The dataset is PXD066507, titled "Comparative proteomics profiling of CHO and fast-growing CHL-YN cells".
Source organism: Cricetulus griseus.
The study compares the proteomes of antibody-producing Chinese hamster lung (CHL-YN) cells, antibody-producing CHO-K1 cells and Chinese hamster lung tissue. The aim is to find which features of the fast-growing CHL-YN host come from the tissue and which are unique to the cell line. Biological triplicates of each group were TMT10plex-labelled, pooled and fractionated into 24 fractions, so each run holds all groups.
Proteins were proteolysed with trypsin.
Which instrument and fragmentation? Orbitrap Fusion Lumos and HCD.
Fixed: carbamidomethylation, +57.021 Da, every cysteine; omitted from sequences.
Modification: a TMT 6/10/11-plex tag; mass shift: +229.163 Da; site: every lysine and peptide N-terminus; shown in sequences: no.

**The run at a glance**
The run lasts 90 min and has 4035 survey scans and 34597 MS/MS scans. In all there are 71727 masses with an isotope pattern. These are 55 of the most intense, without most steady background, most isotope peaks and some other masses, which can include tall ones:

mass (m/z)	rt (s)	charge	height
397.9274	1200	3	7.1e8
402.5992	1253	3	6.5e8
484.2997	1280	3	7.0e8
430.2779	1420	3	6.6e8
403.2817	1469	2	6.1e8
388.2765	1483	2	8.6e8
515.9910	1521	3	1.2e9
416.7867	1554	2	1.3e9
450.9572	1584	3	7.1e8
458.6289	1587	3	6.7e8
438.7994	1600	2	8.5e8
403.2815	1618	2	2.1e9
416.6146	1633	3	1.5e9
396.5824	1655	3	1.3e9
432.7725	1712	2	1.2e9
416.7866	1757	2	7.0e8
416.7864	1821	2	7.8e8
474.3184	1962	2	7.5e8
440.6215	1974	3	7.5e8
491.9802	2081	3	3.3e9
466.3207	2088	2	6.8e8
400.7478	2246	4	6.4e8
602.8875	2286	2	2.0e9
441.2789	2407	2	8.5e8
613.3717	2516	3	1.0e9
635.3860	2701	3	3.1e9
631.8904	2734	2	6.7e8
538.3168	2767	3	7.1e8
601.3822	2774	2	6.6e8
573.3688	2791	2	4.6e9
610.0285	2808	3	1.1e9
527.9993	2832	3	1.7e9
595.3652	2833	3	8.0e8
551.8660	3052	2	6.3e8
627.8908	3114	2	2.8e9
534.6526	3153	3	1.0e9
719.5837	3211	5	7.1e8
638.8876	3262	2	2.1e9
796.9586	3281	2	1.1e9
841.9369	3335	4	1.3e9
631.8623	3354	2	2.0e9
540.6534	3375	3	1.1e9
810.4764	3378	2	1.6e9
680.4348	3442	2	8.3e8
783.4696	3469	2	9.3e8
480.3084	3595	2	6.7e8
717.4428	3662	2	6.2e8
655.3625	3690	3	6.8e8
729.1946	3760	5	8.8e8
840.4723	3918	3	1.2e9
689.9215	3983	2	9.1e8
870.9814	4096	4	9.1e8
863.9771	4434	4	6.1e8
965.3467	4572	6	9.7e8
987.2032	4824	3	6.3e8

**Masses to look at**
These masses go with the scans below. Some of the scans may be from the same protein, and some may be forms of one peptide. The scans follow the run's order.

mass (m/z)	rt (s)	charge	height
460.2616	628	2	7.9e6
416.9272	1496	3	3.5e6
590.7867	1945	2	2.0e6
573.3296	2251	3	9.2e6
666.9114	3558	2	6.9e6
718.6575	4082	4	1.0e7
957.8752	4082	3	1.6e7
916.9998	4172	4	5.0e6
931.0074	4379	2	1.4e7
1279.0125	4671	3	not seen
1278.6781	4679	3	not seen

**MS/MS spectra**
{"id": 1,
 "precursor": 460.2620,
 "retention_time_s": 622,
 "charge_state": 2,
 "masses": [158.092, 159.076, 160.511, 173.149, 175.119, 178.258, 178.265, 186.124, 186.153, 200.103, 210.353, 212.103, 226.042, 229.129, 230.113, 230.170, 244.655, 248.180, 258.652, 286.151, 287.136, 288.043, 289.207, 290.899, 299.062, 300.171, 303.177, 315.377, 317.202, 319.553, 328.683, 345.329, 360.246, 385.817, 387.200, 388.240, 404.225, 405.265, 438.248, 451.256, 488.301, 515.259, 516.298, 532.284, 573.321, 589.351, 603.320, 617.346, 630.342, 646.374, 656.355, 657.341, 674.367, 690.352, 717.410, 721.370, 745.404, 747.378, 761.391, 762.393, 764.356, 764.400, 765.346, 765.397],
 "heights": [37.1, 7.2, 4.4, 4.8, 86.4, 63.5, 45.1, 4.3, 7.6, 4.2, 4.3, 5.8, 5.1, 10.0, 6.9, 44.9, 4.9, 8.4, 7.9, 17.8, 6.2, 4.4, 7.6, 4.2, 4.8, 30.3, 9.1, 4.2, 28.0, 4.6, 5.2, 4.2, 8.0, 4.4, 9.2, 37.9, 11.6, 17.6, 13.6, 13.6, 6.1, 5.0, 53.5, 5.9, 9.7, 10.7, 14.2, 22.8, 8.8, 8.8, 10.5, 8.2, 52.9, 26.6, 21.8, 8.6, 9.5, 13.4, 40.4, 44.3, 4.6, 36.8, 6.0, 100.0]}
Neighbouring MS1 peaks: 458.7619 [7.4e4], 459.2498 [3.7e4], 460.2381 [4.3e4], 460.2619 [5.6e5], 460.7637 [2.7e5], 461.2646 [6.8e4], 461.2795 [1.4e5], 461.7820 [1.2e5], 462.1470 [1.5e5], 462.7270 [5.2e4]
First choice: SAQTGAR (firm, 99%)
Protein: ATP-dependent RNA helicase DDX54 (Ddx54, A0A9J7FYM8)
Marked peaks: y1-NH3 158.092, TG internal 159.076, y1 175.119, AQ internal 200.103, QT-H2O internal 212.103, y2-NH3 229.129, QT internal 230.113, cleaved tag 230.170, y3-NH3 286.151, QTG internal 287.136, a1 289.207, y3 303.177, b1 317.202, a2 360.246, y4-NH3 387.200, b2 388.240, y4 404.225, parent-H2O++ 451.256, a3 488.301, y5-NH3 515.259, b3 516.298, y5 532.284, a4 589.351, y6 603.320, b4 617.346, a5 646.374, b5-H2O 656.355, b5-NH3 657.341, b5 674.367, a6 717.410, b6 745.404

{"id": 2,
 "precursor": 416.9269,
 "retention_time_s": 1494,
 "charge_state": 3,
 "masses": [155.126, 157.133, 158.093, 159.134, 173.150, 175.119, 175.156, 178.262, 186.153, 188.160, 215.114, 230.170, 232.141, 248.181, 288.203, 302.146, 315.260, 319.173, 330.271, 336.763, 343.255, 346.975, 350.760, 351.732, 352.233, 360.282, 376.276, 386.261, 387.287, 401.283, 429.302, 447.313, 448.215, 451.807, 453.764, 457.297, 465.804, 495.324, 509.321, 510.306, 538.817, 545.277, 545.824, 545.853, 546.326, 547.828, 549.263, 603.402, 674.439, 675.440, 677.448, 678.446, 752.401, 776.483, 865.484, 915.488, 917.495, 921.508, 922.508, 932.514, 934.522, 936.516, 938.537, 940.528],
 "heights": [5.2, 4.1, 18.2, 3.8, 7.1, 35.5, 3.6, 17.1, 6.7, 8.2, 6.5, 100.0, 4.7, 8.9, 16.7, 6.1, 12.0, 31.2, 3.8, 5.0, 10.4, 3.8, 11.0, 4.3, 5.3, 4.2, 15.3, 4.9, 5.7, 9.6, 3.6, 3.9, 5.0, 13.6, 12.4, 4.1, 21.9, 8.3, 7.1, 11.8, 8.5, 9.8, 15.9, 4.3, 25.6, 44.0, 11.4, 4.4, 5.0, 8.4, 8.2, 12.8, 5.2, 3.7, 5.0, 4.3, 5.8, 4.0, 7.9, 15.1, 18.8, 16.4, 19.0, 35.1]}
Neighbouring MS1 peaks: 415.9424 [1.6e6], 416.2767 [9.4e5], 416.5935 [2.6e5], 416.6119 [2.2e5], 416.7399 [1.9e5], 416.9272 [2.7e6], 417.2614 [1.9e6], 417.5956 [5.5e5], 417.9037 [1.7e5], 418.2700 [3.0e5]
First choice: IKTESGR (firm, 99%)
Protein: ATP-dependent RNA helicase DDX54 (Ddx54, A0A9J7FYM8)
Marked peaks: y1-NH3 158.093, y1 175.119, y2-NH3 215.114, cleaved tag 230.170, y2 232.141, y3-NH3 302.146, a1 315.260, y3 319.173, b1 343.255, b2++ 350.760, b3++ 401.283, y4 448.215, y6++ 453.764, b4++ 465.804, b5++ 509.321, y5 549.263

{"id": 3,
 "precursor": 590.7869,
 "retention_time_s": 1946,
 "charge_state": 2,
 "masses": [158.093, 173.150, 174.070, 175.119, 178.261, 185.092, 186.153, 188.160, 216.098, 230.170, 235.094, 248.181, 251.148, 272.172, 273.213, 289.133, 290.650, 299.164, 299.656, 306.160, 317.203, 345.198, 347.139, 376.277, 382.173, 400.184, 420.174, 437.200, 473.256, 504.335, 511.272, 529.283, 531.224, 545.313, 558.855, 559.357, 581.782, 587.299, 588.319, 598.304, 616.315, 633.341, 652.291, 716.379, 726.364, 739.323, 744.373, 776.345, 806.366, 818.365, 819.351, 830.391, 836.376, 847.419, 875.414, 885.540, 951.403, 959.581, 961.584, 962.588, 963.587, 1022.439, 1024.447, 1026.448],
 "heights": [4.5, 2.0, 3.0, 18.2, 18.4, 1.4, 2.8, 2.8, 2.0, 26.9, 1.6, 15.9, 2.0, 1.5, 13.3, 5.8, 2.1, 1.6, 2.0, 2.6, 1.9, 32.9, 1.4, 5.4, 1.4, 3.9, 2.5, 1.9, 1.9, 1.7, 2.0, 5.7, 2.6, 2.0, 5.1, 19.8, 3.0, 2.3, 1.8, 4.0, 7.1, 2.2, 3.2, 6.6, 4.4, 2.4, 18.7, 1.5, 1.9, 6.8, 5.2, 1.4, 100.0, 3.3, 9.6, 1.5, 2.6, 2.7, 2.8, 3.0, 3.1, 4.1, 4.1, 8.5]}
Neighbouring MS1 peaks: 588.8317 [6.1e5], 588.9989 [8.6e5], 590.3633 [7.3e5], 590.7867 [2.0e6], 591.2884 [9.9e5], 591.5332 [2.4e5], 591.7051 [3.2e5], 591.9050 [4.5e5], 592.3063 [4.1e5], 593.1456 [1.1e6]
First choice: DPSSQMMR (firm, 99%)
Protein: ATP-dependent RNA helicase DDX54 (Ddx54, A0A9J7FYM8)
Marked peaks: y1-NH3 158.093, y1 175.119, PS internal 185.092, SQ internal 216.098, cleaved tag 230.170, y2-NH3 289.133, y2 306.160, a1 317.203, b1 345.198, SQM internal 347.139, PSSQ internal 400.184, y3-NH3 420.174, y3 437.200, b3-H2O 511.272, b3 529.283, PSSQM internal 531.224, parent-H2O++ 581.782, a4 588.319, b4-H2O 598.304, b4 616.315, y5 652.291, a5 716.379, b5-H2O 726.364, y6 739.323, b5 744.373, y7-H2O 818.365, y7-NH3 819.351, y7 836.376, a6 847.419, b6 875.414

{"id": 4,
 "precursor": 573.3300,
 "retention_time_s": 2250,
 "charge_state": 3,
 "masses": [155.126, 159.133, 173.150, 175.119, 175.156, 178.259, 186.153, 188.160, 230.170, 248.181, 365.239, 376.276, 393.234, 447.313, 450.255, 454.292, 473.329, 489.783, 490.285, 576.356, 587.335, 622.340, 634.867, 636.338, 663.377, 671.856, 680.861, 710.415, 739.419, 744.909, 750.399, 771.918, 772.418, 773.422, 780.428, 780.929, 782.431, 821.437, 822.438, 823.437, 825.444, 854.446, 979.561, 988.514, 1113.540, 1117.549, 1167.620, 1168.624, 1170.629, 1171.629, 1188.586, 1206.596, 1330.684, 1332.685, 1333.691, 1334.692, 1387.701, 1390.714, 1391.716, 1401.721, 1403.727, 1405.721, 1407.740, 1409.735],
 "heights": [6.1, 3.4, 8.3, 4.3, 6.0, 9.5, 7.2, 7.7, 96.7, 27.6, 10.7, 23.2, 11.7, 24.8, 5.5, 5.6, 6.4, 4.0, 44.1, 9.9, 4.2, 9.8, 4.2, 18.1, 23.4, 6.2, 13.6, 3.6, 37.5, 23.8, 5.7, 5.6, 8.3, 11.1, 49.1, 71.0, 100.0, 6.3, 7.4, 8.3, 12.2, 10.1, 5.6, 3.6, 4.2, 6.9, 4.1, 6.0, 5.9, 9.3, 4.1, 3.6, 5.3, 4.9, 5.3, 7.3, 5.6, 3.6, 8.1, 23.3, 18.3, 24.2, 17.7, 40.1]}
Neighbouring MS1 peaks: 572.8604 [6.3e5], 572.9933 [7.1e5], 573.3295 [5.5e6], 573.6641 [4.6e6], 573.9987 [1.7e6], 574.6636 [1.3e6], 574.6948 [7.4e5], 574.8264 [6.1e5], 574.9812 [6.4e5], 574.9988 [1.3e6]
First choice: YGGKDYEAK (firm, 99%)
Protein: Cell growth-regulating nucleolar protein (Lyar, G3GWE6)
Marked peaks: cleaved tag 230.170, a1 365.239, y1 376.276, b1 393.234, y2 447.313, b2 450.255, b5++ 490.285, y3 576.356, GGKD internal 587.335, y7++ 634.867, b7++ 636.338, y8++ 663.377, b8++ 671.856, y4 739.419, y5 854.446, b5 979.561

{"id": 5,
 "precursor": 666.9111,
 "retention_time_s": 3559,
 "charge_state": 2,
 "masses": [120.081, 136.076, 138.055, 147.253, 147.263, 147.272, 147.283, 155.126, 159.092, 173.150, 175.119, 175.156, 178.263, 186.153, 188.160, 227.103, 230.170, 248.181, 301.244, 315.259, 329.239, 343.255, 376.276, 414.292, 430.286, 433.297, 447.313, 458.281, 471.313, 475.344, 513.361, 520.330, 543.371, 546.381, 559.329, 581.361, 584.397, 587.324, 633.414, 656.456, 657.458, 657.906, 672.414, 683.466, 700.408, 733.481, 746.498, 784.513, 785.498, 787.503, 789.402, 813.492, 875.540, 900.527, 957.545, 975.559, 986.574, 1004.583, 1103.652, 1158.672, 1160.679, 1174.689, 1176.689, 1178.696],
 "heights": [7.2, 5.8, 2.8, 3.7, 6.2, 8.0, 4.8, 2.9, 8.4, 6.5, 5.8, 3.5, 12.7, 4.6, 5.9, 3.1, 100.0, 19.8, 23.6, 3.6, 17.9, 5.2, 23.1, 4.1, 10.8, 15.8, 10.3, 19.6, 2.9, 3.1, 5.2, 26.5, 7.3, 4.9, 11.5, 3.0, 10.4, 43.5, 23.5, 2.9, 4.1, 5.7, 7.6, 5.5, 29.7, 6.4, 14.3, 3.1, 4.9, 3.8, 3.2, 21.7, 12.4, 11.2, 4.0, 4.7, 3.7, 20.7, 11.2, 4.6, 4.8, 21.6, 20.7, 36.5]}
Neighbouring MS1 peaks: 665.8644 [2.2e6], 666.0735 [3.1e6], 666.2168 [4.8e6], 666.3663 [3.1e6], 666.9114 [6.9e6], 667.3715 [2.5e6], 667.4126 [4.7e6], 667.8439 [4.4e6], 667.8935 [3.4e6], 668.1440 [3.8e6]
First choice: VEEILSGK (firm, 99%)
Protein: Fatty acyl-CoA reductase (Far1, A0A9J7JLU7)
Marked peaks: cleaved tag 230.170, a1 301.244, b1 329.239, y1 376.276, a2 430.286, y2 433.297, b2 458.281, y3 520.330, a3 559.329, b3 587.324, y4 633.414, parent-H2O++ 657.906, a4 672.414, b4 700.408, y5 746.498, a5 785.498, b5 813.492, y6 875.540, b6 900.527, b7 957.545, y7-H2O 986.574, y7 1004.583

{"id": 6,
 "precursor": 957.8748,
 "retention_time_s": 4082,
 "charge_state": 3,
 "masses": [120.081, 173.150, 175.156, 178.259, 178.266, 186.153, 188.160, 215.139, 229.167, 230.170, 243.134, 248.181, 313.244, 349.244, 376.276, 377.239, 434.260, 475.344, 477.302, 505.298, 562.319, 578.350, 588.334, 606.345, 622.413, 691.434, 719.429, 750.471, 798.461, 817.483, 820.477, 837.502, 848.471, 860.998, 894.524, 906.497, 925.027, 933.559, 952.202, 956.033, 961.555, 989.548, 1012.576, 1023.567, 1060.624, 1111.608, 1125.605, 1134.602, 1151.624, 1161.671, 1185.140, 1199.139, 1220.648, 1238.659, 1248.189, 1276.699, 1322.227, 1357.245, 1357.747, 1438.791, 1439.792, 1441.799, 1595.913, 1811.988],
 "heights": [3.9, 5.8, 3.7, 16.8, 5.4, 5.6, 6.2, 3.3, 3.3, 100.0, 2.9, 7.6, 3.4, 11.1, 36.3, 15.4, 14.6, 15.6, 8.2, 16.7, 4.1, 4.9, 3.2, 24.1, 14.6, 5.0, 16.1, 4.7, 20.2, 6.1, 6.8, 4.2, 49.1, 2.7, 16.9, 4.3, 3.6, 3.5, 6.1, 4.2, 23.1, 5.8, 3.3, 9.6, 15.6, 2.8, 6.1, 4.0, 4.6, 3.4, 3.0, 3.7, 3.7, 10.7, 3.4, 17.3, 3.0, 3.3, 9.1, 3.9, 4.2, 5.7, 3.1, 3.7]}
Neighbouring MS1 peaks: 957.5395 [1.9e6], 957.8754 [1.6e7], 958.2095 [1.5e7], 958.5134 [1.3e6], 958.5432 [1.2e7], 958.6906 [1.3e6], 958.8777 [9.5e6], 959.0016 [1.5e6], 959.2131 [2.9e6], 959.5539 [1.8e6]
First choice: FGATLEIVTDKSQEGSQFVK (firm, 99%)
Protein: Eukaryotic peptide chain release factor subunit 1 (Etf1, A0A9J7FC62)
Marked peaks: immonium F 120.081, TL internal 215.139, cleaved tag 230.170, LE internal 243.134, a1 349.244, y1 376.276, b1 377.239, b2 434.260, y2 475.344, a3 477.302, b3 505.298, a4 578.350, b4-H2O 588.334, b4 606.345, y3 622.413, a5 691.434, b5 719.429, y4 750.471, y10++ 798.461, b11++ 817.483, y5-NH3 820.477, y5 837.502, b6 848.471, b12++ 860.998, y6 894.524, y12++ 906.497, b13++ 925.027, a7 933.559, parent-NH3+++ 952.202, y13++ 956.033, b7 961.555, b14++ 989.548, y14++ 1012.576, y7 1023.567, b8 1060.624, b17++ 1125.605, y8-NH3 1134.602, y8 1151.624, b9 1161.671, b18++ 1199.139, y9-H2O 1220.648, y9 1238.659, y19++ 1248.189, b10 1276.699, y10 1595.913, y12 1811.988

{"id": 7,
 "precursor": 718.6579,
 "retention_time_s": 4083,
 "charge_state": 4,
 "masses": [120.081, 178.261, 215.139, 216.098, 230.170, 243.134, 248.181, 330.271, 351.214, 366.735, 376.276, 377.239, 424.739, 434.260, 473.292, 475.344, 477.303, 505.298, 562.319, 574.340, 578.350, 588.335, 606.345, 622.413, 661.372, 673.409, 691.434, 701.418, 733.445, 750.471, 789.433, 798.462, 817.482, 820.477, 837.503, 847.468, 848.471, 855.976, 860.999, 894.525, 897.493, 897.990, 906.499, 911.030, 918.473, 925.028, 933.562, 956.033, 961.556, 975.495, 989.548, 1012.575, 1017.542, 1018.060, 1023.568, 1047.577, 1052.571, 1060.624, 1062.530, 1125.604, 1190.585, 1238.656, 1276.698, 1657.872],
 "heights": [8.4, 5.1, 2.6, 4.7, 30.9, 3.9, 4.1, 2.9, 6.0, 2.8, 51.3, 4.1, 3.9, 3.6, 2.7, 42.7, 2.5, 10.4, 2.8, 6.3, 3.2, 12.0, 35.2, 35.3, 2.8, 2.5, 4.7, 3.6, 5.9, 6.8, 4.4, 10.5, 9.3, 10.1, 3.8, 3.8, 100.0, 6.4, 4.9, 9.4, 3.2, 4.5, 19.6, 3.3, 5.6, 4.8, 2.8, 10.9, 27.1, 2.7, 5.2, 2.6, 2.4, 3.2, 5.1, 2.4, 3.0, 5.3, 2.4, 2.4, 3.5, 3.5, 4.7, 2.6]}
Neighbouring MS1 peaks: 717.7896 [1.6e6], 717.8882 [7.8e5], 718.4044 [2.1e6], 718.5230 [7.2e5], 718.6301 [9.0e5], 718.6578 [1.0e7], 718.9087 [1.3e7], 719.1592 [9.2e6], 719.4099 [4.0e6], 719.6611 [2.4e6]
The same neutral mass as scan 6, in a different charge state and at about the same time. Shared peaks include that scan's y5, y6, y7, y9, y10++, y12++, y13++ and y14++.
First choice: FGATLEIVTDKSQEGSQFVK (firm, 99%)
Protein: Eukaryotic peptide chain release factor subunit 1 (Etf1, A0A9J7FC62)
Marked peaks: immonium F 120.081, TL internal 215.139, SQ internal 216.098, cleaved tag 230.170, LE internal 243.134, y1 376.276, b1 377.239, b2 434.260, DK internal 473.292, y2 475.344, a3 477.303, b3 505.298, TDK internal 574.340, a4 578.350, b4-H2O 588.335, b4 606.345, y3 622.413, TDKS internal 661.372, VTDK internal 673.409, b5-H2O 701.418, y4-NH3 733.445, y4 750.471, y10++ 798.462, b11++ 817.482, y5-NH3 820.477, y5 837.503, y11-NH3++ 847.468, b6 848.471, y11++ 855.976, b12++ 860.999, y6 894.525, y12-H2O++ 897.493, y12-NH3++ 897.990, y12++ 906.499, b13++ 925.028, a7 933.562, y13++ 956.033, b7 961.556, b14++ 989.548, y14++ 1012.575, b15++ 1018.060, y7 1023.568, b16-H2O++ 1052.571, b8 1060.624, b17++ 1125.604, y9 1238.656, b10 1276.698

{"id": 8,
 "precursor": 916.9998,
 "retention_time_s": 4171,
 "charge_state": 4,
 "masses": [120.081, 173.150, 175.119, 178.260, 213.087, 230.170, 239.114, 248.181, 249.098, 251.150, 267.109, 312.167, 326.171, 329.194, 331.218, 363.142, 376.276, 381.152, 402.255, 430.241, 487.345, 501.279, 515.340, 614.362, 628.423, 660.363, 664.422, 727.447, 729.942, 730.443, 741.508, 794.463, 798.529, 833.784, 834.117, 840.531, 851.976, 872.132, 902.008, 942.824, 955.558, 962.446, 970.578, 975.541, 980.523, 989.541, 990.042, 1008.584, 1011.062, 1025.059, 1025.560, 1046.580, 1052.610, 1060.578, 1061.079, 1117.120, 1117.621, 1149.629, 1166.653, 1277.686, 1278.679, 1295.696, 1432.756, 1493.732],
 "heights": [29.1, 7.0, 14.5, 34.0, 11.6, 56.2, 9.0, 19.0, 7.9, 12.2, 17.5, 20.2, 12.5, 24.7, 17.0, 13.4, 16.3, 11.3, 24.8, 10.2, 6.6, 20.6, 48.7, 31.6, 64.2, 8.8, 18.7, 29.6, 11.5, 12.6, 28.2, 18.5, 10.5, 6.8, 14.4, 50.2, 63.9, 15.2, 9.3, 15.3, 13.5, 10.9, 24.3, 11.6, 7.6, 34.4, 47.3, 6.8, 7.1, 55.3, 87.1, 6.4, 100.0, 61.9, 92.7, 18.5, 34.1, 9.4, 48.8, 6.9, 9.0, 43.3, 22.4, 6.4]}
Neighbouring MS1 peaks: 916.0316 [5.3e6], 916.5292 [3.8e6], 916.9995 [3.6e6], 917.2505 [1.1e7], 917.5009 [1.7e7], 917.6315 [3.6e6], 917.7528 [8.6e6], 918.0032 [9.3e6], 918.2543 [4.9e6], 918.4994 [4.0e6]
First choice: TALILGGDKMEDQFAALHENPDIIIATPGR (firm, 99%)
Protein: ATP-dependent RNA helicase DDX54 (Ddx54, A0A9J7FYM8)
Marked peaks: immonium F 120.081, y1 175.119, PD internal 213.087, cleaved tag 230.170, HE-CO internal 239.114, HE-H2O internal 249.098, LH internal 251.150, HE internal 267.109, y3-NH3 312.167, PDI internal 326.171, y3 329.194, b1 331.218, HEN-H2O internal 363.142, HEN internal 381.152, b2 402.255, y4 430.241, a3 487.345, y5 501.279, b3 515.340, y6 614.362, b4 628.423, b9++ 664.422, y7 727.447, b10++ 729.942, b10++ isotope 730.443, b5 741.508, b11++ 794.463, b6 798.529, b19+++ 833.784, b19+++ isotope 834.117, y8 840.531, b12++ 851.976, y9 955.558, b8 970.578, b14++ 989.541, b14++ isotope 990.042, b15++ 1025.059, b15++ isotope 1025.560, y10 1052.610, b16++ 1060.578, b16++ isotope 1061.079, b17++ 1117.120, b17++ isotope 1117.621, y11-NH3 1149.629, y11 1166.653, y12-H2O 1277.686, y12-NH3 1278.679, y12 1295.696, y13 1432.756

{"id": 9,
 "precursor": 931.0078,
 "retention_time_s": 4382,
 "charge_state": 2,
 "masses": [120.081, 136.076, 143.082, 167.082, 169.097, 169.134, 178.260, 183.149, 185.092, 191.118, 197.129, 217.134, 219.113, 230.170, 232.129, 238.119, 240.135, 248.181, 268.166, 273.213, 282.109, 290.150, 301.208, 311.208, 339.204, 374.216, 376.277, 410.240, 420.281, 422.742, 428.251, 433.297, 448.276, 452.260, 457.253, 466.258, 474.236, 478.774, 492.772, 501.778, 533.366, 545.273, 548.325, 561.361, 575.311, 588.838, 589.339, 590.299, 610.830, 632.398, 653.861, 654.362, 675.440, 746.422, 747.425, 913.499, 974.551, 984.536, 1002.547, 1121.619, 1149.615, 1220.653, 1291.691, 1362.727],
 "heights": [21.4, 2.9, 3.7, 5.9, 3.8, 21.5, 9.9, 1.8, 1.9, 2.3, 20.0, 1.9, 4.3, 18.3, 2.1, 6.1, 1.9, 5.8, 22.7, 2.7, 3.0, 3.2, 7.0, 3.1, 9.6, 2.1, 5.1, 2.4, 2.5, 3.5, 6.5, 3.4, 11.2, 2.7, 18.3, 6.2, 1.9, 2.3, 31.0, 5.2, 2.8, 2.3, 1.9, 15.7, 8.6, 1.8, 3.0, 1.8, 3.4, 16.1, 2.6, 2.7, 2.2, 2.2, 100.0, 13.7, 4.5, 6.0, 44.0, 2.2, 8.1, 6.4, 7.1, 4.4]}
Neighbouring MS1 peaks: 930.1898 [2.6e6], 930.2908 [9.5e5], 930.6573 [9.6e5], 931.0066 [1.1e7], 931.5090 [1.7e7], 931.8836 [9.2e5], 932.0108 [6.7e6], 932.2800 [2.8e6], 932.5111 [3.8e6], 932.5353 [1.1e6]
First choice: AFLADPSAFAAAAPVAAA (firm, 99%)
Protein: Translational activator GCN1-like protein (H671_4g13390, A0A061I4X0)
Marked peaks: immonium F 120.081, y2-H2O 143.082, PS-H2O internal 167.082, AP internal 169.097, PV-CO internal 169.134, PS internal 185.092, AF-CO internal 191.118, PV internal 197.129, AF internal 219.113, cleaved tag 230.170, y3 232.129, AAP internal 240.135, APV internal 268.166, a1 273.213, AFA internal 290.150, b1 301.208, AAPV internal 339.204, a2 420.281, y5 428.251, b2 448.276, PSAFA internal 474.236, a3 533.366, PSAFAA internal 545.273, b3 561.361, b4 632.398, b5 747.425, b7-H2O 913.499, a8 974.551, b8-H2O 984.536, b8 1002.547, a9 1121.619, b9 1149.615, b10 1220.653, b11 1291.691, b12 1362.727

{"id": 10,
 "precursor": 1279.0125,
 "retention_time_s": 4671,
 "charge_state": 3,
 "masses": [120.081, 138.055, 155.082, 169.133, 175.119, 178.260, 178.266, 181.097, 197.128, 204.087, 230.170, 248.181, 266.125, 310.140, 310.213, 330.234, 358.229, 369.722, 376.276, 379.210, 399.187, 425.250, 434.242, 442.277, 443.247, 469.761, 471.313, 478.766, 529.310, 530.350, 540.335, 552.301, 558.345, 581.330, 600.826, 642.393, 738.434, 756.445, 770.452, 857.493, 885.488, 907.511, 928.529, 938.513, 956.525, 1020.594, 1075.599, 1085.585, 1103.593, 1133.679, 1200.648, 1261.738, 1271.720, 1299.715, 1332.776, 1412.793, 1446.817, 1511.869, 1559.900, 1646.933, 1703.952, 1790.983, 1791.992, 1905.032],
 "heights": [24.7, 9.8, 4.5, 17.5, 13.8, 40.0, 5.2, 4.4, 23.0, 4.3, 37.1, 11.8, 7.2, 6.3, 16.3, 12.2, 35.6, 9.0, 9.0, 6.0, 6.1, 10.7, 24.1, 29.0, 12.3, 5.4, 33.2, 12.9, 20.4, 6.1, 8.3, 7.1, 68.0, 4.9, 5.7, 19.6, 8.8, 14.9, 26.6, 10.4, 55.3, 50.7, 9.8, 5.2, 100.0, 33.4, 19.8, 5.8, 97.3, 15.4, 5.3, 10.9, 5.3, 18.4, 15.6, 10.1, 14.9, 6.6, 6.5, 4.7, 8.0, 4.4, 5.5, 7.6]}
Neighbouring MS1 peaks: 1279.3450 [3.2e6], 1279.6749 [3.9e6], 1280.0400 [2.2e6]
First choice: QLSPTEAFPVLVGDMDNSGSLNAQIIHQLSPGLR selected as M+1 (firm, 99%)
Protein: Translocase of outer mitochondrial membrane 40 (A0A8C2M1E3)
Marked peaks: immonium F 120.081, PG internal 155.082, PV-CO internal 169.133, y1 175.119, PV internal 197.128, cleaved tag 230.170, HQ internal 266.125, PVL internal 310.213, a1 330.234, b1 358.229, IHQ internal 379.210, PTEA internal 399.187, y4-NH3 425.250, y4 442.277, b2 471.313, y5 529.310, a3 530.350, b3-H2O 540.335, b3 558.345, PVLVGD internal 581.330, y6 642.393, b5-H2O 738.434, b5 756.445, y7 770.452, a6 857.493, b6 885.488, y8 907.511, a7 928.529, b7-H2O 938.513, b7 956.525, y9 1020.594, a8 1075.599, b8-H2O 1085.585, b8 1103.593, y10 1133.679, b9 1200.648, y11 1261.738, a10 1271.720, b10 1299.715, y12 1332.776, b11 1412.793, y13 1446.817, b12 1511.869, y14 1559.900, y15 1646.933, y16 1703.952, y17 1790.983, y17 isotope 1791.992, y18 1905.032

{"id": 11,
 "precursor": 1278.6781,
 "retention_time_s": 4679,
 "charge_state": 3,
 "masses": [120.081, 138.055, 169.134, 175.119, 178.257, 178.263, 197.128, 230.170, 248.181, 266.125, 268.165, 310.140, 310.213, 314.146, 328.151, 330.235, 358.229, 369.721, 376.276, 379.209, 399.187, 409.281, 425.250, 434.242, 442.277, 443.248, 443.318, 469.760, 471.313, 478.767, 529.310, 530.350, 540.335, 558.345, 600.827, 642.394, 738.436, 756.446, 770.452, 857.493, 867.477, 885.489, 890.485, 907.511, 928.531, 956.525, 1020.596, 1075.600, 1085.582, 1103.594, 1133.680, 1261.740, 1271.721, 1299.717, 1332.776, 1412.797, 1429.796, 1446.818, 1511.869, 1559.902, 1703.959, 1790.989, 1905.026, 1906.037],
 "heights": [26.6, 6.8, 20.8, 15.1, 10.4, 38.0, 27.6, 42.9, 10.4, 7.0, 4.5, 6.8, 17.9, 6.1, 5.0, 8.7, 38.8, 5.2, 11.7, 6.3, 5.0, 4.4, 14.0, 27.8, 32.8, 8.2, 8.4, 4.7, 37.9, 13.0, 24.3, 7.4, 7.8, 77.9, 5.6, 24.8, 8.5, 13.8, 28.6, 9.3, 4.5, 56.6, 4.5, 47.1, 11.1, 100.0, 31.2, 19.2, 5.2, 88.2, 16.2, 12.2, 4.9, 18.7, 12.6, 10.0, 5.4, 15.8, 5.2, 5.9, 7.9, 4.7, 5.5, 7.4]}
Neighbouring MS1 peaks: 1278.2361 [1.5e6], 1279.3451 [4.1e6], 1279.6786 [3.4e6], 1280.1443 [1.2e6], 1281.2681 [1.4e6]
First choice: QLSPTEAFPVLVGDMDNSGSLNAQIIHQLSPGLR (firm, 99%)
Protein: Translocase of outer mitochondrial membrane 40 (A0A8C2M1E3)
Marked peaks: immonium F 120.081, PV-CO internal 169.134, y1 175.119, PV internal 197.128, cleaved tag 230.170, HQ internal 266.125, PGL internal 268.165, PTE-H2O internal 310.140, PVL internal 310.213, NAQ internal 314.146, PTE internal 328.151, a1 330.235, b1 358.229, IHQ internal 379.209, PTEA internal 399.187, PVLV internal 409.281, y4-NH3 425.250, y4 442.277, a2 443.318, b2 471.313, y5 529.310, a3 530.350, b3-H2O 540.335, b3 558.345, y6 642.394, b5-H2O 738.436, b5 756.446, y7 770.452, a6 857.493, b6-H2O 867.477, b6 885.489, y8-NH3 890.485, y8 907.511, a7 928.531, b7 956.525, y9 1020.596, a8 1075.600, b8-H2O 1085.582, b8 1103.594, y10 1133.680, y11 1261.740, a10 1271.721, b10 1299.717, y12 1332.776, b11 1412.797, y13-NH3 1429.796, y13 1446.818, b12 1511.869, y14 1559.902, y16 1703.959, y17 1790.989, y18 1905.026, y18 isotope 1906.037

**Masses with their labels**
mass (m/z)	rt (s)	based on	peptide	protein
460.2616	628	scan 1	SAQTGAR	Ddx54
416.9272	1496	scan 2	IKTESGR	Ddx54
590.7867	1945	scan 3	DPSSQMMR	Ddx54
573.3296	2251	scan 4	YGGKDYEAK	Lyar
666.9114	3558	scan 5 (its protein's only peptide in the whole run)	VEEILSGK	Far1 (rests on one peptide)
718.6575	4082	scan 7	FGATLEIVTDKSQEGSQFVK	Etf1
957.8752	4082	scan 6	FGATLEIVTDKSQEGSQFVK	Etf1
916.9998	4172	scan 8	TALILGGDKMEDQFAALHENPDIIIATPGR	Ddx54
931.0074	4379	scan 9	AFLADPSAFAAAAPVAAA	Translational activator GCN1-like protein (A0A061I4X0)
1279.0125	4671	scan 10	QLSPTEAFPVLVGDMDNSGSLNAQIIHQLSPGLR selected as M+1	Translocase of outer mitochondrial membrane 40 (A0A8C2M1E3)
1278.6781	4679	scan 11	QLSPTEAFPVLVGDMDNSGSLNAQIIHQLSPGLR	Translocase of outer mitochondrial membrane 40 (A0A8C2M1E3)

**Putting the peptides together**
- Scans 1, 2, 3 and 8: 4 peptides of ATP-dependent RNA helicase DDX54 (Ddx54, A0A9J7FYM8). These scans cover residues 161-167, 196-225, 583-590 and 743-749 of its 877 residues.